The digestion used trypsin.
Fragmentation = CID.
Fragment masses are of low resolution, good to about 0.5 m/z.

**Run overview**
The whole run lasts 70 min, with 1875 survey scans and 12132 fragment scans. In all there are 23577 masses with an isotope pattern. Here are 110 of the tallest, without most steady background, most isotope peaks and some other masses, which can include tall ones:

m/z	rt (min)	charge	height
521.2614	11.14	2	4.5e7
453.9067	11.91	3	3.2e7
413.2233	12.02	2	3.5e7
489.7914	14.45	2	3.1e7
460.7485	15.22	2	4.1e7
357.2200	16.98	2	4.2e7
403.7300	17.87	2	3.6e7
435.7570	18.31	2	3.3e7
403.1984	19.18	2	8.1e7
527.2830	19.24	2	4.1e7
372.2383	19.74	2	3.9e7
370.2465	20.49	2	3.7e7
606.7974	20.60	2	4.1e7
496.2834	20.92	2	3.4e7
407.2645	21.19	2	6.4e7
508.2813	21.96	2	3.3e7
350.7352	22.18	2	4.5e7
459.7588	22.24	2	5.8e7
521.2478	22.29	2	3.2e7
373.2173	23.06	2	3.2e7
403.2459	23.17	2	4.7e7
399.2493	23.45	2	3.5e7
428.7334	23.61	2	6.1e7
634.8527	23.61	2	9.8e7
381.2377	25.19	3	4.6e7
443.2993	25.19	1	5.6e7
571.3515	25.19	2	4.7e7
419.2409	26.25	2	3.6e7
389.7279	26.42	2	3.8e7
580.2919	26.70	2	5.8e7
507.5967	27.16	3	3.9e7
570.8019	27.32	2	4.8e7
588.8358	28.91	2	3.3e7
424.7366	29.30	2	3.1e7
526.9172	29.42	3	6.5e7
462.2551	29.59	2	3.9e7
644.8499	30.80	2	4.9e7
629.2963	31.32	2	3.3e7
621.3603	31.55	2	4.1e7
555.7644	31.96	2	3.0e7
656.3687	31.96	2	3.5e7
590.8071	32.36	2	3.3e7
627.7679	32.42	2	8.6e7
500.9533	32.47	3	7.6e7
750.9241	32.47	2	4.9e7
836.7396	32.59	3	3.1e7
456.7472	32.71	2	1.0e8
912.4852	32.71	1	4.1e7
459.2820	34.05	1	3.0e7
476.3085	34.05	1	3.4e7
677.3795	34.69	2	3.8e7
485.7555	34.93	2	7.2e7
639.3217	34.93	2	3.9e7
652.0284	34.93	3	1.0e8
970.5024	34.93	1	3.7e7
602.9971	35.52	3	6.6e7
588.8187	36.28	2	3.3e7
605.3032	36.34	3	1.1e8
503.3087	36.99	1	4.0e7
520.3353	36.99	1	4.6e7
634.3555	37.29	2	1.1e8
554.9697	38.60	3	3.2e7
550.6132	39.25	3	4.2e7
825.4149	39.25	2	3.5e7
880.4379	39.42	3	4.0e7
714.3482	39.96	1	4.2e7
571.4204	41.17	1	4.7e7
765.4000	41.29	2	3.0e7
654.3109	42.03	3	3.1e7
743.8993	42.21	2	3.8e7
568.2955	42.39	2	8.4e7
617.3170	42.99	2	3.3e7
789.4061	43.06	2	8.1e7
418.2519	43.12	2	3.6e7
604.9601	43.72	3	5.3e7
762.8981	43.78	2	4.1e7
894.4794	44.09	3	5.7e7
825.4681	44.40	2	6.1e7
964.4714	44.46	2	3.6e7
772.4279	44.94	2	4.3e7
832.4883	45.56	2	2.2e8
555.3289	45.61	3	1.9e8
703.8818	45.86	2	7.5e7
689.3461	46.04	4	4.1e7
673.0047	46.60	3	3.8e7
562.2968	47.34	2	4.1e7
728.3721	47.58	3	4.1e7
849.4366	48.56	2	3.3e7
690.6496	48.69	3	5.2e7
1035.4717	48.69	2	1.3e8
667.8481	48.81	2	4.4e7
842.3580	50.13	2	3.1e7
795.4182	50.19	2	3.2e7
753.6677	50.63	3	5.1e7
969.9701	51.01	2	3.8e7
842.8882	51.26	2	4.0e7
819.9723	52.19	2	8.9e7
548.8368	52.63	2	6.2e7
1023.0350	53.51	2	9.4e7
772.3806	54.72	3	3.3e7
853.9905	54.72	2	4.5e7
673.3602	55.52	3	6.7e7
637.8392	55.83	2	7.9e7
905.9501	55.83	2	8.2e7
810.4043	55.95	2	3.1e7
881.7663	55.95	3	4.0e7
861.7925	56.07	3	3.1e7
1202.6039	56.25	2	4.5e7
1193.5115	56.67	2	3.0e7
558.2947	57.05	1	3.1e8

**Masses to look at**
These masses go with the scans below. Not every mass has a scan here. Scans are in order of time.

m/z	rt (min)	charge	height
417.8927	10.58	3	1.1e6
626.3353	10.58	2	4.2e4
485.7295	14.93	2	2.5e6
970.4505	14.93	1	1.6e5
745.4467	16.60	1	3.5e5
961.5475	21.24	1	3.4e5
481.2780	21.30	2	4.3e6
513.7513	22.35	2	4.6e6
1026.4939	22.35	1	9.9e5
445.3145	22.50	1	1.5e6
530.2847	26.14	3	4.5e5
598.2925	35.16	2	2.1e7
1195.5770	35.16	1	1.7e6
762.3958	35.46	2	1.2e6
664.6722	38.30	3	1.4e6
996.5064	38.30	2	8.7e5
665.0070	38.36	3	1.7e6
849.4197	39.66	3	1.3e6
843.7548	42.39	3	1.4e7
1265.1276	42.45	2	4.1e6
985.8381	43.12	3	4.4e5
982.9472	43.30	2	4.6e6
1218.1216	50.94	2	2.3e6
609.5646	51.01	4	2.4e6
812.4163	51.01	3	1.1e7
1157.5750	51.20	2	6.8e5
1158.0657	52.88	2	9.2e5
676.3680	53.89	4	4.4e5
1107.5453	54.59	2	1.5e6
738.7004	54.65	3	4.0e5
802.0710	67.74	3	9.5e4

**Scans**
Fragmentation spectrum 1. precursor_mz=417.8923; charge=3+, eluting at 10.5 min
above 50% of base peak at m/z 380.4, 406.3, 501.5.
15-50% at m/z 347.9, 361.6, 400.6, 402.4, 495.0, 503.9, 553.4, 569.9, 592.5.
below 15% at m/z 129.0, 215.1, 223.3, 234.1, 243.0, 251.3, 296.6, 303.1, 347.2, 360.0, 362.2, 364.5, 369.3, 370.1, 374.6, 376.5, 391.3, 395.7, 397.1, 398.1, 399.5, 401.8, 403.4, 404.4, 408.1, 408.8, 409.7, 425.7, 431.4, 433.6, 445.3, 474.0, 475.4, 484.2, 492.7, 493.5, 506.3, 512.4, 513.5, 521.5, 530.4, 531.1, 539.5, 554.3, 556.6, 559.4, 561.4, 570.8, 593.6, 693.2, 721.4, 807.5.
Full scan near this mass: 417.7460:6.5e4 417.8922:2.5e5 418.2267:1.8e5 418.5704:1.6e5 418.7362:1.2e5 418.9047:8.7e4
Sequence: LHGHNYQVGVK 99%
Fragment matches: {"223.3": "b4++ or a2", "251.3": "b2", "303.1": "y3", "347.2": "y6++", "361.6": "b6++", "369.3": "b10+++", "380.4": "y10+++", "402.4": "y4", "425.7": "b7++", "445.3": "b4", "475.4": "b8++", "501.5": "y9++", "503.9": "b9++", "530.4": "y5", "553.4": "b10++", "559.4": "b5", "569.9": "y10++", "807.5": "y7"}

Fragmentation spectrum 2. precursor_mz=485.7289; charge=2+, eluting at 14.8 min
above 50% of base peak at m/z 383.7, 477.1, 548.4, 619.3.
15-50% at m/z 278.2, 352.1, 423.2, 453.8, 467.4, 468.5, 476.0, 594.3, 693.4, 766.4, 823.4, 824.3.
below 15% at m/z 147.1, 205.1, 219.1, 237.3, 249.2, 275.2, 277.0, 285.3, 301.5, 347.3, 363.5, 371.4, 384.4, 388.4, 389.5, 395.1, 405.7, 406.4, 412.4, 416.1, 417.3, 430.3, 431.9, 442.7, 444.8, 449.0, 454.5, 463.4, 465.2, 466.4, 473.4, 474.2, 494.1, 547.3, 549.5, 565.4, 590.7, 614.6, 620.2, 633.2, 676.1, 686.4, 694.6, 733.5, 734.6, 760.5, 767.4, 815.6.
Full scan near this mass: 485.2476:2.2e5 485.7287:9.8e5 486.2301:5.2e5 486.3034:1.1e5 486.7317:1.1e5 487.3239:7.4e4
Sequence: FGM(ox)AAAQMK 99%
Fragment matches: {"147.1": "y1", "205.1": "b2", "278.2": "y2", "352.1": "b3", "383.7": "y7++", "412.4": "y8++", "423.2": "b4", "494.1": "b5", "547.3": "b6-H2O", "548.4": "y5", "549.5": "y5 isotope", "565.4": "b6", "619.3": "y6", "620.2": "y6 isotope", "693.4": "b7", "694.6": "b7 isotope", "766.4": "y7", "767.4": "y7 isotope", "823.4": "y8", "824.3": "b8"}

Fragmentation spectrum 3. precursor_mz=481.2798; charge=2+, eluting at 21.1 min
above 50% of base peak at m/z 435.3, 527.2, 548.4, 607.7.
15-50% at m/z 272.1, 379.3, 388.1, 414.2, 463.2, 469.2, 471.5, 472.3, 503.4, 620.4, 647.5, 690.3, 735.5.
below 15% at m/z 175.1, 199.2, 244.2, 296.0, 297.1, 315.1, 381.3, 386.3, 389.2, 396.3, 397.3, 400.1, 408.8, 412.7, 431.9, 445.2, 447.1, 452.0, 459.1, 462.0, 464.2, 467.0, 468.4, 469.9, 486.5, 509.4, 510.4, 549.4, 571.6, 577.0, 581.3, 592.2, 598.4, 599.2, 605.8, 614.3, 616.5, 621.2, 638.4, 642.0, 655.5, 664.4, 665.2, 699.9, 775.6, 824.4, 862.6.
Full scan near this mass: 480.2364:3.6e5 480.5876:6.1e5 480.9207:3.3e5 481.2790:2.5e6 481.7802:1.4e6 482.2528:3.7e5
Sequence: VSQVLYPR 99%
Fragment matches: {"175.1": "y1", "272.1": "y2", "297.1": "b3-H2O", "315.1": "b3", "396.3": "b4-H2O", "414.2": "b4", "431.9": "y7++", "435.3": "y3", "472.3": "precursor-H2O++", "527.2": "b5", "548.4": "y4", "549.4": "y4 isotope", "647.5": "y5", "690.3": "b6", "775.6": "y6", "862.6": "y7"}

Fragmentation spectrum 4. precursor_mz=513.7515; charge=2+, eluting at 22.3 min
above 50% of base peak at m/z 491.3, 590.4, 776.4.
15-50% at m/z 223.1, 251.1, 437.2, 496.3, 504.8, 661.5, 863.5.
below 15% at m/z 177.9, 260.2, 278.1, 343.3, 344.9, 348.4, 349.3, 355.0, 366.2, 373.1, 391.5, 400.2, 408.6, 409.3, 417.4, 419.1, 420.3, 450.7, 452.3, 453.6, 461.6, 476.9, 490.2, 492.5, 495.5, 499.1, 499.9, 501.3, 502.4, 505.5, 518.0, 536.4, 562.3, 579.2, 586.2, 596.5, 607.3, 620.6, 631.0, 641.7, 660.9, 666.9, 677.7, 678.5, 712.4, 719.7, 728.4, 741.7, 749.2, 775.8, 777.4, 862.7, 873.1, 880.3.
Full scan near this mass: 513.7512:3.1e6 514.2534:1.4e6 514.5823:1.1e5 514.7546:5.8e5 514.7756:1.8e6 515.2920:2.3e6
Sequence: YSDAVAAAMK 99%
Fragment matches: {"223.1": "a2", "251.1": "b2", "260.2": "y2-H2O", "278.1": "y2", "349.3": "y3", "366.2": "b3", "419.1": "b4-H2O", "420.3": "y4", "437.2": "b4", "491.3": "y5", "492.5": "y5 isotope", "504.8": "precursor-H2O++", "536.4": "b5", "590.4": "y6", "607.3": "b6", "661.5": "y7", "678.5": "b7", "776.4": "y8", "777.4": "y8 isotope", "863.5": "y9"}

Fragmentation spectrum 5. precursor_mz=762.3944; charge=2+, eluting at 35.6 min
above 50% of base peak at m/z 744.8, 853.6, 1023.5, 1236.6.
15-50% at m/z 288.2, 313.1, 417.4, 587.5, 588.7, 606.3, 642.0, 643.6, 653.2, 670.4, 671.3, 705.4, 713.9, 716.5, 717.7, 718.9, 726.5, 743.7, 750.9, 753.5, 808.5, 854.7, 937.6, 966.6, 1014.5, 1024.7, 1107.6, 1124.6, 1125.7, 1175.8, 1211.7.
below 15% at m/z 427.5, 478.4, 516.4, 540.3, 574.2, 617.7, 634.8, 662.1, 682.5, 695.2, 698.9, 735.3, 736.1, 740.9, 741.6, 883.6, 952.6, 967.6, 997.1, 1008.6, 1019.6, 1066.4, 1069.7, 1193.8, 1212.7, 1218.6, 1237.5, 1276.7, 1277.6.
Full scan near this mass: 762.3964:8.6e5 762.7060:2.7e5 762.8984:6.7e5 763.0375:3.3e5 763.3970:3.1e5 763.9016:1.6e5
Sequence: PSGASTGIHEAVELR 99%
Fragment matches: {"288.2": "y2", "313.1": "b4", "417.4": "y3", "427.5": "y7++", "516.4": "y4", "540.3": "b7-H2O", "587.5": "y5", "588.7": "y5 isotope", "606.3": "y11++", "642.0": "y12++", "670.4": "y13++", "713.9": "y14++", "716.5": "y6", "717.7": "y6 isotope", "753.5": "precursor-H2O++", "808.5": "b9", "853.6": "y7", "854.7": "y7 isotope", "937.6": "b10", "966.6": "y8", "967.6": "y8 isotope", "1008.6": "b11", "1023.5": "y9", "1024.7": "y9 isotope", "1107.6": "b12", "1124.6": "y10", "1125.7": "y10 isotope", "1211.7": "y11", "1212.7": "y11 isotope", "1218.6": "b13-H2O", "1236.6": "b13", "1237.5": "b13 isotope"}

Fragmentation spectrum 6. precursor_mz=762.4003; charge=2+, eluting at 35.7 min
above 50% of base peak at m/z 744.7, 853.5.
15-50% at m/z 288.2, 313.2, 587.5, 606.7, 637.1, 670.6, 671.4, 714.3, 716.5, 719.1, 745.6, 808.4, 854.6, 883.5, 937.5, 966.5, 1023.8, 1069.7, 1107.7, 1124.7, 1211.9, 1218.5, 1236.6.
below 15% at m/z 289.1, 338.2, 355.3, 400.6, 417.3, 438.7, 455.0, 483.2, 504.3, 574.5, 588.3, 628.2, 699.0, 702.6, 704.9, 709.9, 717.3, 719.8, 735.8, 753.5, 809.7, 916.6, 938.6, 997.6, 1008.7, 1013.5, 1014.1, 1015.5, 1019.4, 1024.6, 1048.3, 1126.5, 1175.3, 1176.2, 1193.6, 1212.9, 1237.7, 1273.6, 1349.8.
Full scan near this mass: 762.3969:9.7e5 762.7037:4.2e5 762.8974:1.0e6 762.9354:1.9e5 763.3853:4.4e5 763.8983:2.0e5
The same precursor as scan 5 and at about the same time. Shared peaks include that scan's y6, y7, y8, y9, y10, y11++, y13++ and y14++.
Sequence: PSGASTGIHEAVELR 99%
Fragment matches: {"288.2": "y2", "313.2": "b4", "417.3": "y3", "483.2": "b6-H2O", "587.5": "y5", "588.3": "y5 isotope", "606.7": "y11++", "670.6": "y13++", "714.3": "y14++", "716.5": "y6", "717.3": "y6 isotope", "753.5": "precursor-H2O++", "808.4": "b9", "853.5": "y7", "854.6": "y7 isotope", "937.5": "b10", "938.6": "b10 isotope", "966.5": "y8", "1008.7": "b11", "1023.8": "y9", "1107.7": "b12", "1124.7": "y10", "1236.6": "b13", "1237.7": "b13 isotope", "1349.8": "b14"}

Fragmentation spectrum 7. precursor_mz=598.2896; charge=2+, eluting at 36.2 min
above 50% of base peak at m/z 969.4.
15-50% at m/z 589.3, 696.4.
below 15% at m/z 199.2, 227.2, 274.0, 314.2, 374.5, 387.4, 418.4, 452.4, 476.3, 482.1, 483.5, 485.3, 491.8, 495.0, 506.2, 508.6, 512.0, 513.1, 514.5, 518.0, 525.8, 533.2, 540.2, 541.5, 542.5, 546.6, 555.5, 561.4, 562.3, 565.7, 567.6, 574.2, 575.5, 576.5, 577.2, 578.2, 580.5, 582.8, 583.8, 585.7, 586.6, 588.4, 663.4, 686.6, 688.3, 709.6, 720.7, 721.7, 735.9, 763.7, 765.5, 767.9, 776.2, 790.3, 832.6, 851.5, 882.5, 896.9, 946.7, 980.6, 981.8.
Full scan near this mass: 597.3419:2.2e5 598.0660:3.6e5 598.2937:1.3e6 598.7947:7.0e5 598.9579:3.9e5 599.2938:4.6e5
Sequence: LISWYDNER 99%
Fragment matches: {"199.2": "a2", "227.2": "b2", "314.2": "b3", "418.4": "y3", "533.2": "y4", "589.3": "precursor-H2O++", "663.4": "b5", "696.4": "y5", "882.5": "y6", "969.4": "y7"}

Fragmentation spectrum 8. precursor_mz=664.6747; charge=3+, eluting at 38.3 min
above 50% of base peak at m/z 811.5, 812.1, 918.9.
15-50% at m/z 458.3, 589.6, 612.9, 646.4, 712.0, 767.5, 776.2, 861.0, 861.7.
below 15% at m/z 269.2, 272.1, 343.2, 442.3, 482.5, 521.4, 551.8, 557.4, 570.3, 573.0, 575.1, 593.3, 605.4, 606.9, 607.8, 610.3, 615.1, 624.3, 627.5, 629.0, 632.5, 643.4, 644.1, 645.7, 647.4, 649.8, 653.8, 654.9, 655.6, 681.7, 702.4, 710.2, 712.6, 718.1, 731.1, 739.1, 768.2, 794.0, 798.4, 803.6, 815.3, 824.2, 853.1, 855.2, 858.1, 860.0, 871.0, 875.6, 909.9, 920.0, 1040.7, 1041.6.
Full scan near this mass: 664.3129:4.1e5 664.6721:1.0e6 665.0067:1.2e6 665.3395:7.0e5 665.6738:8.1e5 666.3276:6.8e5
Sequence: GVDVAQNMHPEDAAVAIVR 99%
Fragment matches: {"272.1": "b3", "442.3": "b5", "458.3": "y4", "557.4": "y5", "570.3": "b6", "589.6": "y11++", "612.9": "y17+++", "654.9": "y12++", "712.0": "y13++", "768.2": "b15++", "776.2": "y14++", "798.4": "b8-NH3", "811.5": "y15++", "815.3": "b8", "860.0": "b17++", "861.0": "y16++", "918.9": "y17++", "1040.7": "y10", "1041.6": "y10 isotope"}

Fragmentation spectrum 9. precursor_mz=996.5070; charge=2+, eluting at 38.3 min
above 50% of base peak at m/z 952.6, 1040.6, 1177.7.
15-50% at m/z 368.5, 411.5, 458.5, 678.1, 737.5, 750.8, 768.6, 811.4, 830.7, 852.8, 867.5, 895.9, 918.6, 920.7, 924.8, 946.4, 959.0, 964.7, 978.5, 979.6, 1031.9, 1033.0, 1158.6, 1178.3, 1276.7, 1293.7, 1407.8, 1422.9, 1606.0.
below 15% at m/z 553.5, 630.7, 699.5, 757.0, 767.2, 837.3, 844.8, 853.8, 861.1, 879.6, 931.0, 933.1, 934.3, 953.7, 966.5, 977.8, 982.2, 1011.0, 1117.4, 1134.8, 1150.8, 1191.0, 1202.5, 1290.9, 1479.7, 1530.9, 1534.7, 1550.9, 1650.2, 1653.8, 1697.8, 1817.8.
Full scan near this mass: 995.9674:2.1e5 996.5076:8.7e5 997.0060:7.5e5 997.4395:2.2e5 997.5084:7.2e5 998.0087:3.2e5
Same neutral mass as scan 8, at another charge and at about the same time. Recurring here: that scan's y4, y10, y15++, y16++ and y17++.
Sequence: GVDVAQNMHPEDAAVAIVR 99%
Fragment matches: {"458.5": "y4", "553.5": "b6-NH3", "699.5": "y7", "811.4": "y15++", "861.1": "y16++", "918.6": "y17++", "952.6": "b9", "953.7": "b9 isotope", "1040.6": "y10", "1177.7": "y11", "1276.7": "b12-NH3", "1290.9": "y12-H2O", "1293.7": "b12", "1422.9": "y13", "1534.7": "b15", "1550.9": "y14", "1606.0": "b16"}

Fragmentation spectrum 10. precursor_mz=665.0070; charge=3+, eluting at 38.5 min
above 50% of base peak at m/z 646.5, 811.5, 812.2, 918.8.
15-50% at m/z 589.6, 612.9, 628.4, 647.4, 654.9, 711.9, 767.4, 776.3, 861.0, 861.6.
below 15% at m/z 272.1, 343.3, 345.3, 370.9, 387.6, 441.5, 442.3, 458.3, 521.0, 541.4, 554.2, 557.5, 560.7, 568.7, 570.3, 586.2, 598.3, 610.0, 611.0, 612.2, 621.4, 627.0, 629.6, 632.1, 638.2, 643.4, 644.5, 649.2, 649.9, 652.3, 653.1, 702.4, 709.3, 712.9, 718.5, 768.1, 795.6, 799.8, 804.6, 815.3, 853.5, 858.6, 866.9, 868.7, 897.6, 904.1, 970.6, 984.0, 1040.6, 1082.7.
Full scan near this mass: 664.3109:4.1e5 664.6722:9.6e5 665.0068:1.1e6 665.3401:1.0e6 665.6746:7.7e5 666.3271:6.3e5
Sequence: GVDVAQNMHPEDAAVAIVR at M+1 98%
Fragment matches: {"272.1": "b3", "458.3": "y4", "521.0": "y10++", "541.4": "y15+++", "557.5": "y5", "570.3": "b6", "589.6": "y11++ or b11++", "612.9": "y17+++", "628.4": "y6", "629.6": "y6 isotope", "654.9": "y12++", "711.9": "y13++", "718.5": "b14++", "768.1": "b15++", "776.3": "y14++", "811.5": "y15++", "815.3": "b8", "861.0": "y16++", "918.8": "y17++", "1040.6": "y10"}

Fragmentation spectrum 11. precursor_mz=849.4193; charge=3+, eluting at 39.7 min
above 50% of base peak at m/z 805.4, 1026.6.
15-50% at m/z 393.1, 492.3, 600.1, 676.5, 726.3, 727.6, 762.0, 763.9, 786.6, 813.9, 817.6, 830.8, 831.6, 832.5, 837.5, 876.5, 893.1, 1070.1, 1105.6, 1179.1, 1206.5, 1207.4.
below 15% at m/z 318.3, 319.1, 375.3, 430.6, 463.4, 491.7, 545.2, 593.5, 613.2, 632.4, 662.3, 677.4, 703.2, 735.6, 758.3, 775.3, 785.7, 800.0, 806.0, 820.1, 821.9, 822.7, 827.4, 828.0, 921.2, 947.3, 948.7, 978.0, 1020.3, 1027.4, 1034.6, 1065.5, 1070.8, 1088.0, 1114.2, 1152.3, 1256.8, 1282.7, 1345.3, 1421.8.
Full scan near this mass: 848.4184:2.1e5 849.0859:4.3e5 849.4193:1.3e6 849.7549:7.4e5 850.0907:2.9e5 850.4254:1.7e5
Sequence: STM(ox)ASPAVGYGGVHALEQQDIIER at M+1 90%
Fragment matches: {"662.3": "b7", "676.5": "y11++", "726.3": "y12++", "758.3": "b16++", "786.6": "y22+++", "813.9": "b17-H2O++", "893.1": "y16++", "978.0": "y18++", "1026.6": "y19++", "1070.1": "y20++", "1105.6": "y21++", "1179.1": "y22++"}

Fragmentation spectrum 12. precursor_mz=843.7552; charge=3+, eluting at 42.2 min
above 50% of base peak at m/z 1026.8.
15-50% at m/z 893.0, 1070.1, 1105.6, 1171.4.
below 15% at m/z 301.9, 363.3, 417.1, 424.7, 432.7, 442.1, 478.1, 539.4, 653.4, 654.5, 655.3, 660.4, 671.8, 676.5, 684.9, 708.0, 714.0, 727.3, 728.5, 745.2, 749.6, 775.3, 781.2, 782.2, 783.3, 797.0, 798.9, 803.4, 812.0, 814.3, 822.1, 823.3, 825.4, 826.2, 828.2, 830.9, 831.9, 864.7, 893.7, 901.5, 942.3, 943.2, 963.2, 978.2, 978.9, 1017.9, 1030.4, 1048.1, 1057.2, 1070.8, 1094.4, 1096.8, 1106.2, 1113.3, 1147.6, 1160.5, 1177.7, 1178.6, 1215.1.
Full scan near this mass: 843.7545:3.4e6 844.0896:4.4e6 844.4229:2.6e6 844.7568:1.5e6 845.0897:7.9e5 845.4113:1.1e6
Sequence: STMASPAVGYGGVHALEQQDIIER 99%
Fragment matches: {"417.1": "y3", "478.1": "b5", "676.5": "y11++", "727.3": "b8-H2O", "781.2": "y22+++", "893.0": "y16++", "978.2": "y18++", "1026.8": "y19++", "1048.1": "b21-H2O++", "1070.1": "y20++", "1105.6": "y21++", "1160.5": "b13-H2O", "1171.4": "y22++"}

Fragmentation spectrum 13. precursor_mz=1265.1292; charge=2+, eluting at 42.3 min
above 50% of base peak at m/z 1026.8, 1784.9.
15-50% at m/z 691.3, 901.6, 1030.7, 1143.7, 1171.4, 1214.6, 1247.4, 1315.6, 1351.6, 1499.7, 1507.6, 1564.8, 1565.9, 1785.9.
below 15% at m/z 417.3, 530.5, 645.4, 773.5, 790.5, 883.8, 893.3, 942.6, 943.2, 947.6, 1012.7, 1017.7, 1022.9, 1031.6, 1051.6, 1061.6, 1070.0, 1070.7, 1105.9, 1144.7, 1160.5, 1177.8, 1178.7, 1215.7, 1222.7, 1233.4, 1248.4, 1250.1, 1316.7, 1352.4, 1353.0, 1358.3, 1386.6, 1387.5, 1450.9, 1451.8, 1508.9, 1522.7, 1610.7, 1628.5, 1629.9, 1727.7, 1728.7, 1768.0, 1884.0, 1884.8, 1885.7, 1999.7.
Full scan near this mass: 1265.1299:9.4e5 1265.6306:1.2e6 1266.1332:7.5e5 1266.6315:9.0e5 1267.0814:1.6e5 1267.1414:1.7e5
The same neutral mass as scan 12, in a different charge state and at about the same time. The peaks in common include scan 12's y3, y19++, y20++, y21++ and y22++.
Sequence: STMASPAVGYGGVHALEQQDIIER 99%
Fragment matches: {"417.3": "y3", "530.5": "y4", "645.4": "y5", "773.5": "y6", "901.6": "y7", "942.6": "y17++", "947.6": "b10-H2O", "1012.7": "y8-H2O", "1017.7": "y19-H2O++", "1026.8": "y19++", "1030.7": "y8", "1031.6": "y8 isotope", "1061.6": "b12-H2O", "1070.0": "y20++", "1105.9": "y21++", "1143.7": "y9", "1144.7": "y9 isotope", "1160.5": "b13-H2O", "1171.4": "y22++", "1214.6": "y10", "1215.7": "y10 isotope", "1315.6": "b14", "1316.7": "b14 isotope", "1351.6": "y11", "1386.6": "b15", "1387.5": "b15 isotope", "1450.9": "y12", "1451.8": "y12 isotope", "1499.7": "b16", "1507.6": "y13", "1564.8": "y14", "1565.9": "y14 isotope", "1610.7": "b17-H2O", "1727.7": "y15", "1728.7": "y15 isotope", "1768.0": "y16-NH3", "1784.9": "y16", "1785.9": "y16 isotope", "1884.0": "y17", "1999.7": "b20"}

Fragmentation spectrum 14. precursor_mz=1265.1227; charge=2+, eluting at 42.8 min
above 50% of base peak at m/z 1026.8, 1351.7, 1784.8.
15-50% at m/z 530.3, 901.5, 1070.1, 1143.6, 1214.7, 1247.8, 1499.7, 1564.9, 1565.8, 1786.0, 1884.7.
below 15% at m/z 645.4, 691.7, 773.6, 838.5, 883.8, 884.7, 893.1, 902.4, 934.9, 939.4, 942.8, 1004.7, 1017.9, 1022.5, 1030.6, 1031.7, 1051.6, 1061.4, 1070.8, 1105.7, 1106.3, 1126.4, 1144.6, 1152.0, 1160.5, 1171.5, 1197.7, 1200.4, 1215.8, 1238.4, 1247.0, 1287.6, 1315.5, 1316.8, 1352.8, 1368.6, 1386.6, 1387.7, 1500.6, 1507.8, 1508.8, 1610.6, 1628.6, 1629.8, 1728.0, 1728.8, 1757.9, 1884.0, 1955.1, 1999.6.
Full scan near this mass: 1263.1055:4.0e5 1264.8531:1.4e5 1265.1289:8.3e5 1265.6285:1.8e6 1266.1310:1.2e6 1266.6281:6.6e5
Same neutral mass as scan 12, at another charge. Shared peaks include scan 12's y16++, y19++, y20++, y21++ and y22++.
Sequence: STMASPAVGYGGVHALEQQDIIER 99%
Fragment matches: {"530.3": "y4", "645.4": "y5", "773.6": "y6", "893.1": "y16++", "901.5": "y7", "902.4": "y7 isotope", "942.8": "y17++ or b19++", "1022.5": "b11", "1026.8": "y19++", "1030.6": "y8", "1031.7": "y8 isotope", "1051.6": "a12", "1061.4": "b12-H2O", "1070.1": "y20++", "1105.7": "y21++", "1143.6": "y9", "1144.6": "y9 isotope", "1160.5": "b13-H2O", "1171.5": "y22++", "1197.7": "y10-NH3", "1214.7": "y10", "1215.8": "y10 isotope", "1287.6": "a14", "1315.5": "b14", "1351.7": "y11", "1352.8": "y11 isotope", "1368.6": "b15-H2O", "1386.6": "b15", "1387.7": "b15 isotope", "1499.7": "b16", "1500.6": "b16 isotope", "1507.8": "y13", "1508.8": "y13 isotope", "1564.9": "y14", "1565.8": "y14 isotope", "1728.0": "y15", "1728.8": "y15 isotope", "1784.8": "y16", "1786.0": "y16 isotope", "1884.0": "y17", "1955.1": "y18"}

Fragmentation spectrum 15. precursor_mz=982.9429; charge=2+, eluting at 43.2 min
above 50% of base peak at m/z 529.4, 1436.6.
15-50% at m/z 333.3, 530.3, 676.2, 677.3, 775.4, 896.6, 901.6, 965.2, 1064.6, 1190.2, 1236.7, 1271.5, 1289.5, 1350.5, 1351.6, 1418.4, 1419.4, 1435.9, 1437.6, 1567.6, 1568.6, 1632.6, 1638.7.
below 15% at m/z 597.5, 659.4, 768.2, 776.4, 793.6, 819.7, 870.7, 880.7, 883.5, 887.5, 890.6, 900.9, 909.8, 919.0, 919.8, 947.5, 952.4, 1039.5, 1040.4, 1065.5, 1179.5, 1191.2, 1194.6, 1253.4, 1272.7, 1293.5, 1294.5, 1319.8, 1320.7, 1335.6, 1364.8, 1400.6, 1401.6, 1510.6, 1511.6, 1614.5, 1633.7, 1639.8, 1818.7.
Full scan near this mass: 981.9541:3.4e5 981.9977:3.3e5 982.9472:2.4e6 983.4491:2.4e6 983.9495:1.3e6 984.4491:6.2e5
Sequence: GPATAGC(cam)GGGDSSDVFPVWK 99%
Fragment matches: {"333.3": "y2", "529.4": "y4", "530.3": "y4 isotope", "659.4": "y5-NH3", "676.2": "y5", "768.2": "b10-H2O", "775.4": "y6", "776.4": "y6 isotope", "819.7": "y16++", "870.7": "y17++", "890.6": "y7", "1064.6": "y9", "1065.5": "y9 isotope", "1179.5": "y10", "1190.2": "b14", "1191.2": "b14 isotope", "1236.7": "y11", "1271.5": "b15-H2O", "1272.7": "b15-H2O isotope", "1289.5": "b15", "1293.5": "y12", "1294.5": "y12 isotope", "1350.5": "y13", "1351.6": "y13 isotope", "1418.4": "b16-H2O", "1419.4": "b16-H2O isotope", "1436.6": "b16", "1437.6": "b16 isotope", "1510.6": "y14", "1511.6": "y14 isotope", "1567.6": "y15", "1568.6": "y15 isotope", "1614.5": "b18-H2O", "1632.6": "b18", "1633.7": "b18 isotope", "1638.7": "y16", "1639.8": "y16 isotope", "1818.7": "b19"}

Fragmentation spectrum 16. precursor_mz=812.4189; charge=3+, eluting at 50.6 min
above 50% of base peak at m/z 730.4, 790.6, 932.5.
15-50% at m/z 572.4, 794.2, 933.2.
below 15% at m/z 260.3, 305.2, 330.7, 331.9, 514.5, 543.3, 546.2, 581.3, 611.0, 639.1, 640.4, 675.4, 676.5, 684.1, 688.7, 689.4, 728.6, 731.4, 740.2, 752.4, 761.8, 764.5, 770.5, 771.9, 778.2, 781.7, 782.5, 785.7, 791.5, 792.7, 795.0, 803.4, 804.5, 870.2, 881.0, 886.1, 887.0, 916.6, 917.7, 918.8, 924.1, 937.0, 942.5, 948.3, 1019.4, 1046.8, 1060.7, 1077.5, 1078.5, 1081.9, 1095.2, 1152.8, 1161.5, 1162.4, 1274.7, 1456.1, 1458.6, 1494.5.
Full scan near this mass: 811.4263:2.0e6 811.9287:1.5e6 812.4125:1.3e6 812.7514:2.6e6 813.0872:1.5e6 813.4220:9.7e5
Sequence: MDPEVPLVVPEVNPDAAFDRPK 90%
Fragment matches: {"331.9": "y5++", "572.4": "b5", "728.6": "y13++", "730.4": "y20+++", "778.2": "y14++", "782.5": "b7", "932.5": "y17++", "1046.8": "y19++", "1077.5": "b10", "1078.5": "b10 isotope", "1095.2": "y20++", "1152.8": "y21++"}

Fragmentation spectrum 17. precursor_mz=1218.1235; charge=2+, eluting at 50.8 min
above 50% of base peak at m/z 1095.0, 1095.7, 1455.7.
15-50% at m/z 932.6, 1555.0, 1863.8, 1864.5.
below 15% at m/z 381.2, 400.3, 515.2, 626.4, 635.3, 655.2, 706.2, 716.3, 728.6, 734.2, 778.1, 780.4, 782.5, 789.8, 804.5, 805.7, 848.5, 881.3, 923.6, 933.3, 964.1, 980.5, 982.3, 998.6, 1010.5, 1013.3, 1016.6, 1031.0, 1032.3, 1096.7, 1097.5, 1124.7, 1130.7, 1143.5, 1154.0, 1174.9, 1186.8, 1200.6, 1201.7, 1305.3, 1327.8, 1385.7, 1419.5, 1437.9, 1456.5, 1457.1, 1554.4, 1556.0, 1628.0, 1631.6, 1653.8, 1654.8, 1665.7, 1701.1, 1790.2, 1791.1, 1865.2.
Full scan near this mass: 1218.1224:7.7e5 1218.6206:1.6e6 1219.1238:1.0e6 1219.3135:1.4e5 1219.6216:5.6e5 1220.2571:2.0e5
Same neutral mass as scan 16, at another charge and at about the same time. Shared peaks include that scan's b7, y13++, y14++, y17++ and y20++.
Sequence: MDPEVPLVVPEVNPDAAFDRPK 99%
Fragment matches: {"400.3": "y3", "716.3": "y6-NH3", "728.6": "y13++", "778.1": "y14++", "782.5": "b7", "804.5": "y7", "805.7": "y7 isotope", "881.3": "b8", "923.6": "y17-H2O++", "932.6": "y17++", "980.5": "b9", "982.3": "y18++", "1016.6": "y9", "1095.0": "y20++", "1130.7": "y10", "1437.9": "y13-H2O", "1455.7": "y13", "1456.5": "y13 isotope", "1555.0": "y14", "1556.0": "y14 isotope", "1631.6": "b15", "1653.8": "y15", "1654.8": "y15 isotope", "1863.8": "y17"}

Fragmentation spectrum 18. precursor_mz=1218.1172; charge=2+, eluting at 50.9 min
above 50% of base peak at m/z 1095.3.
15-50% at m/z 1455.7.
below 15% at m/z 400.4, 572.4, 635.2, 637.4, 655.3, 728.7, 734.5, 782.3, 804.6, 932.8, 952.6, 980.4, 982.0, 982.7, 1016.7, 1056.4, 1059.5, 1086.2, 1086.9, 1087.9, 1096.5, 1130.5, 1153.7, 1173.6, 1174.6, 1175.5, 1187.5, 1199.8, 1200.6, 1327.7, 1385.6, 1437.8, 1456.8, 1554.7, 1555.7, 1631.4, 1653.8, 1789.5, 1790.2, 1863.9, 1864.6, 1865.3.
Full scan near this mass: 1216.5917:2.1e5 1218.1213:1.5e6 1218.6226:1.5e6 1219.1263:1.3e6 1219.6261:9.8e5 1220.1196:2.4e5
The same precursor as scan 17 and at about the same time. The peaks in common include that scan's y10, y13, y14, y15, y17, y17++, y18++ and y20++.
Sequence: MDPEVPLVVPEVNPDAAFDRPK 99%
Fragment matches: {"804.6": "y7", "932.8": "y17++", "980.4": "b9", "982.0": "y18++", "1016.7": "y9", "1086.2": "y20-H2O++", "1095.3": "y20++", "1130.5": "y10", "1437.8": "y13-H2O", "1455.7": "y13", "1456.8": "y13 isotope", "1554.7": "y14", "1555.7": "y14 isotope", "1653.8": "y15", "1863.9": "y17"}

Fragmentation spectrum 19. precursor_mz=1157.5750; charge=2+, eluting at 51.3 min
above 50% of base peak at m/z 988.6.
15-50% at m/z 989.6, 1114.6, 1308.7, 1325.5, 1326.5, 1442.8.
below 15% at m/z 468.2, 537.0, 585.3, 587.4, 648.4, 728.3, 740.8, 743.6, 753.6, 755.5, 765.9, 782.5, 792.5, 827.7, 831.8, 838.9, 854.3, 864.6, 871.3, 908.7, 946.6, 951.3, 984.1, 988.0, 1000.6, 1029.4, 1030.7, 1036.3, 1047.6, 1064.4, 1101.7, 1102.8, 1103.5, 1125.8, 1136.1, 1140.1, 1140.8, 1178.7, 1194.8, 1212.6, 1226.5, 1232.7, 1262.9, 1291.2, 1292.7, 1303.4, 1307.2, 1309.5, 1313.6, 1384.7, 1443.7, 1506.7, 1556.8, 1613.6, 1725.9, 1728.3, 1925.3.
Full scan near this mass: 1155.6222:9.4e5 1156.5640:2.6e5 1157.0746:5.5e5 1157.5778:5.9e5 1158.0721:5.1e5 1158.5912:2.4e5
Sequence: GSNVNDLGNPIMIPVGEC(cam)TLGR at M+1 90%
Fragment matches: {"587.4": "b6", "792.5": "y7", "854.3": "b9-NH3", "871.3": "b9", "988.6": "y9", "989.6": "y9 isotope", "1064.4": "b11-NH3", "1101.7": "y10", "1102.8": "y10 isotope", "1194.8": "b12-H2O", "1212.6": "b12", "1232.7": "y11", "1308.7": "b13-NH3", "1309.5": "b13-NH3 isotope", "1325.5": "b13", "1326.5": "b13 isotope", "1442.8": "y13", "1443.7": "y13 isotope", "1556.8": "y14", "1613.6": "y15"}

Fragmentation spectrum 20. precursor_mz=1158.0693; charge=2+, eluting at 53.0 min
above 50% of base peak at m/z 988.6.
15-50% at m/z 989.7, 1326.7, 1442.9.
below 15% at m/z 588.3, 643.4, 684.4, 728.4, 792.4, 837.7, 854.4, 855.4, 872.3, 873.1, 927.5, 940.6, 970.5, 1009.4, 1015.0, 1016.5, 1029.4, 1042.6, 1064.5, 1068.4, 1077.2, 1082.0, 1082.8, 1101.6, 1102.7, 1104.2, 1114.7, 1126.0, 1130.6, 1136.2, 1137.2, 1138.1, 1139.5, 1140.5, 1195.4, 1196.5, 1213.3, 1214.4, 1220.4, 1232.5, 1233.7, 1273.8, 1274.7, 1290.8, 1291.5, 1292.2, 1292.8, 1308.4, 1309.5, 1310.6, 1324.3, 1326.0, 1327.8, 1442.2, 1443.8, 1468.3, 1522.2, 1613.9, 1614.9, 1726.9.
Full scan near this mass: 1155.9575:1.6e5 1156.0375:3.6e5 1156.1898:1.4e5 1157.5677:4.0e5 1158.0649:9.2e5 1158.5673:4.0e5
Sequence: GSN(deam)VNDLGNPIMIPVGEC(cam)TLGR at M+1 50%; or GSNVN(deam)DLGNPIMIPVGEC(cam)TLGR at M+1 35%
Fragment matches, taking the likeliest candidate: {"684.4": "b7-NH3", "792.4": "y7", "854.4": "b9-H2O", "872.3": "b9", "873.1": "b9 isotope", "970.5": "y9-H2O", "988.6": "y9", "989.7": "y9 isotope", "1064.5": "b11-H2O", "1101.6": "y10", "1102.7": "y10 isotope", "1195.4": "b12-H2O", "1232.5": "y11", "1233.7": "y11 isotope", "1309.5": "b13-NH3", "1310.6": "b13-NH3 isotope", "1326.7": "b13", "1442.9": "y13", "1443.8": "y13 isotope", "1613.9": "y15", "1614.9": "y15 isotope", "1726.9": "y16"}

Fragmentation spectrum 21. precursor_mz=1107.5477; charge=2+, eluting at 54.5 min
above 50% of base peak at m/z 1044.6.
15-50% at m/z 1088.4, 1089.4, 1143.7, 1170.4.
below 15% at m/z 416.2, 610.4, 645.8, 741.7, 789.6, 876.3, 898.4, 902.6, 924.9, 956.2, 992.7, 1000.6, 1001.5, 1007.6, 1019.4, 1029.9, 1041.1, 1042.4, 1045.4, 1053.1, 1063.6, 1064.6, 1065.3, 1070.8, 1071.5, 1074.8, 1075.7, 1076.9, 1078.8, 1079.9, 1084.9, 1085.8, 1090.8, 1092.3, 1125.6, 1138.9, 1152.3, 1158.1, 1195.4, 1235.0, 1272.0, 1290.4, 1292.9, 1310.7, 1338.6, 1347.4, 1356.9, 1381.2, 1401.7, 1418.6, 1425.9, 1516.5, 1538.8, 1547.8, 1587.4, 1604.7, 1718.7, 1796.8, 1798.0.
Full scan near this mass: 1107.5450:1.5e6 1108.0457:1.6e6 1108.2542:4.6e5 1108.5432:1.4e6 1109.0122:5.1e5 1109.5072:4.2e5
Sequence: M(ox)ADLYGEQFVPAPIAVDYAK 90%
Fragment matches: {"645.8": "y12++", "876.3": "y8", "1044.6": "y10", "1045.4": "y10 isotope", "1071.5": "b9", "1125.6": "y11-H2O", "1143.7": "y11", "1152.3": "b10-H2O", "1170.4": "b10", "1338.6": "b12", "1401.7": "y13-NH3", "1547.8": "y14", "1604.7": "y15", "1718.7": "b16"}

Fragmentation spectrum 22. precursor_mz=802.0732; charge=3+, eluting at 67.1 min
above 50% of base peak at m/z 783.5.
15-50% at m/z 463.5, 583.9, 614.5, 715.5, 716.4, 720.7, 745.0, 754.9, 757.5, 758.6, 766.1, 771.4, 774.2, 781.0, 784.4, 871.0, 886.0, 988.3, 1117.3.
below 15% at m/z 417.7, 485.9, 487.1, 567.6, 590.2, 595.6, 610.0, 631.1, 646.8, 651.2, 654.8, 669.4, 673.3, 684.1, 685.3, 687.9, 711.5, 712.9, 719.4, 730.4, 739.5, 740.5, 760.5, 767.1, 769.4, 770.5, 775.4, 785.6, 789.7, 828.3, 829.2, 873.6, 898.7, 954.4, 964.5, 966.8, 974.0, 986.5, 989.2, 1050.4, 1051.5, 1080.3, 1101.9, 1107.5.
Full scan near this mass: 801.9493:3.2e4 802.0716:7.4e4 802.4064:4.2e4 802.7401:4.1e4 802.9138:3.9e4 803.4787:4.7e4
Sequence: no reliable match

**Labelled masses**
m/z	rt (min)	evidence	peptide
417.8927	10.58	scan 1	LHGHNYQVGVK
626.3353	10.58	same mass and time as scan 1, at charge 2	LHGHNYQVGVK
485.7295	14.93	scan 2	FGM(ox)AAAQMK
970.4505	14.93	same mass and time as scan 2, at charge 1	FGM(ox)AAAQMK
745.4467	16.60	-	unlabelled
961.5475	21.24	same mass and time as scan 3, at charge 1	VSQVLYPR
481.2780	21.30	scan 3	VSQVLYPR
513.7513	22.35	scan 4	YSDAVAAAMK
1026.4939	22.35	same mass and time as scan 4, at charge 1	YSDAVAAAMK
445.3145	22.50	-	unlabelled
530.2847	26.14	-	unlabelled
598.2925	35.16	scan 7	LISWYDNER
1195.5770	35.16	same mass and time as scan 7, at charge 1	LISWYDNER
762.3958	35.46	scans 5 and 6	PSGASTGIHEAVELR
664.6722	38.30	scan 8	GVDVAQNMHPEDAAVAIVR
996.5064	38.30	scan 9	GVDVAQNMHPEDAAVAIVR
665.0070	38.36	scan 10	GVDVAQNMHPEDAAVAIVR at M+1
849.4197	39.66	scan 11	STM(ox)ASPAVGYGGVHALEQQDIIER at M+1
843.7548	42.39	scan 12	STMASPAVGYGGVHALEQQDIIER
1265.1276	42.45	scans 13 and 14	STMASPAVGYGGVHALEQQDIIER
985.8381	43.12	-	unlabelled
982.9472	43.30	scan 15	GPATAGC(cam)GGGDSSDVFPVWK
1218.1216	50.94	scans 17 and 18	MDPEVPLVVPEVNPDAAFDRPK
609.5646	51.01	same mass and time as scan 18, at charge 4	MDPEVPLVVPEVNPDAAFDRPK
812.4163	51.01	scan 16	MDPEVPLVVPEVNPDAAFDRPK
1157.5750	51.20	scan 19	GSNVNDLGNPIMIPVGEC(cam)TLGR at M+1
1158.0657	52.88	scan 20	GSN(deam)VNDLGNPIMIPVGEC(cam)TLGR at M+1 (uncertain)
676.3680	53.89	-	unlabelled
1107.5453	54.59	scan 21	M(ox)ADLYGEQFVPAPIAVDYAK
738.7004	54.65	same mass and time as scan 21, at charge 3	M(ox)ADLYGEQFVPAPIAVDYAK
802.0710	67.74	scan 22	unlabelled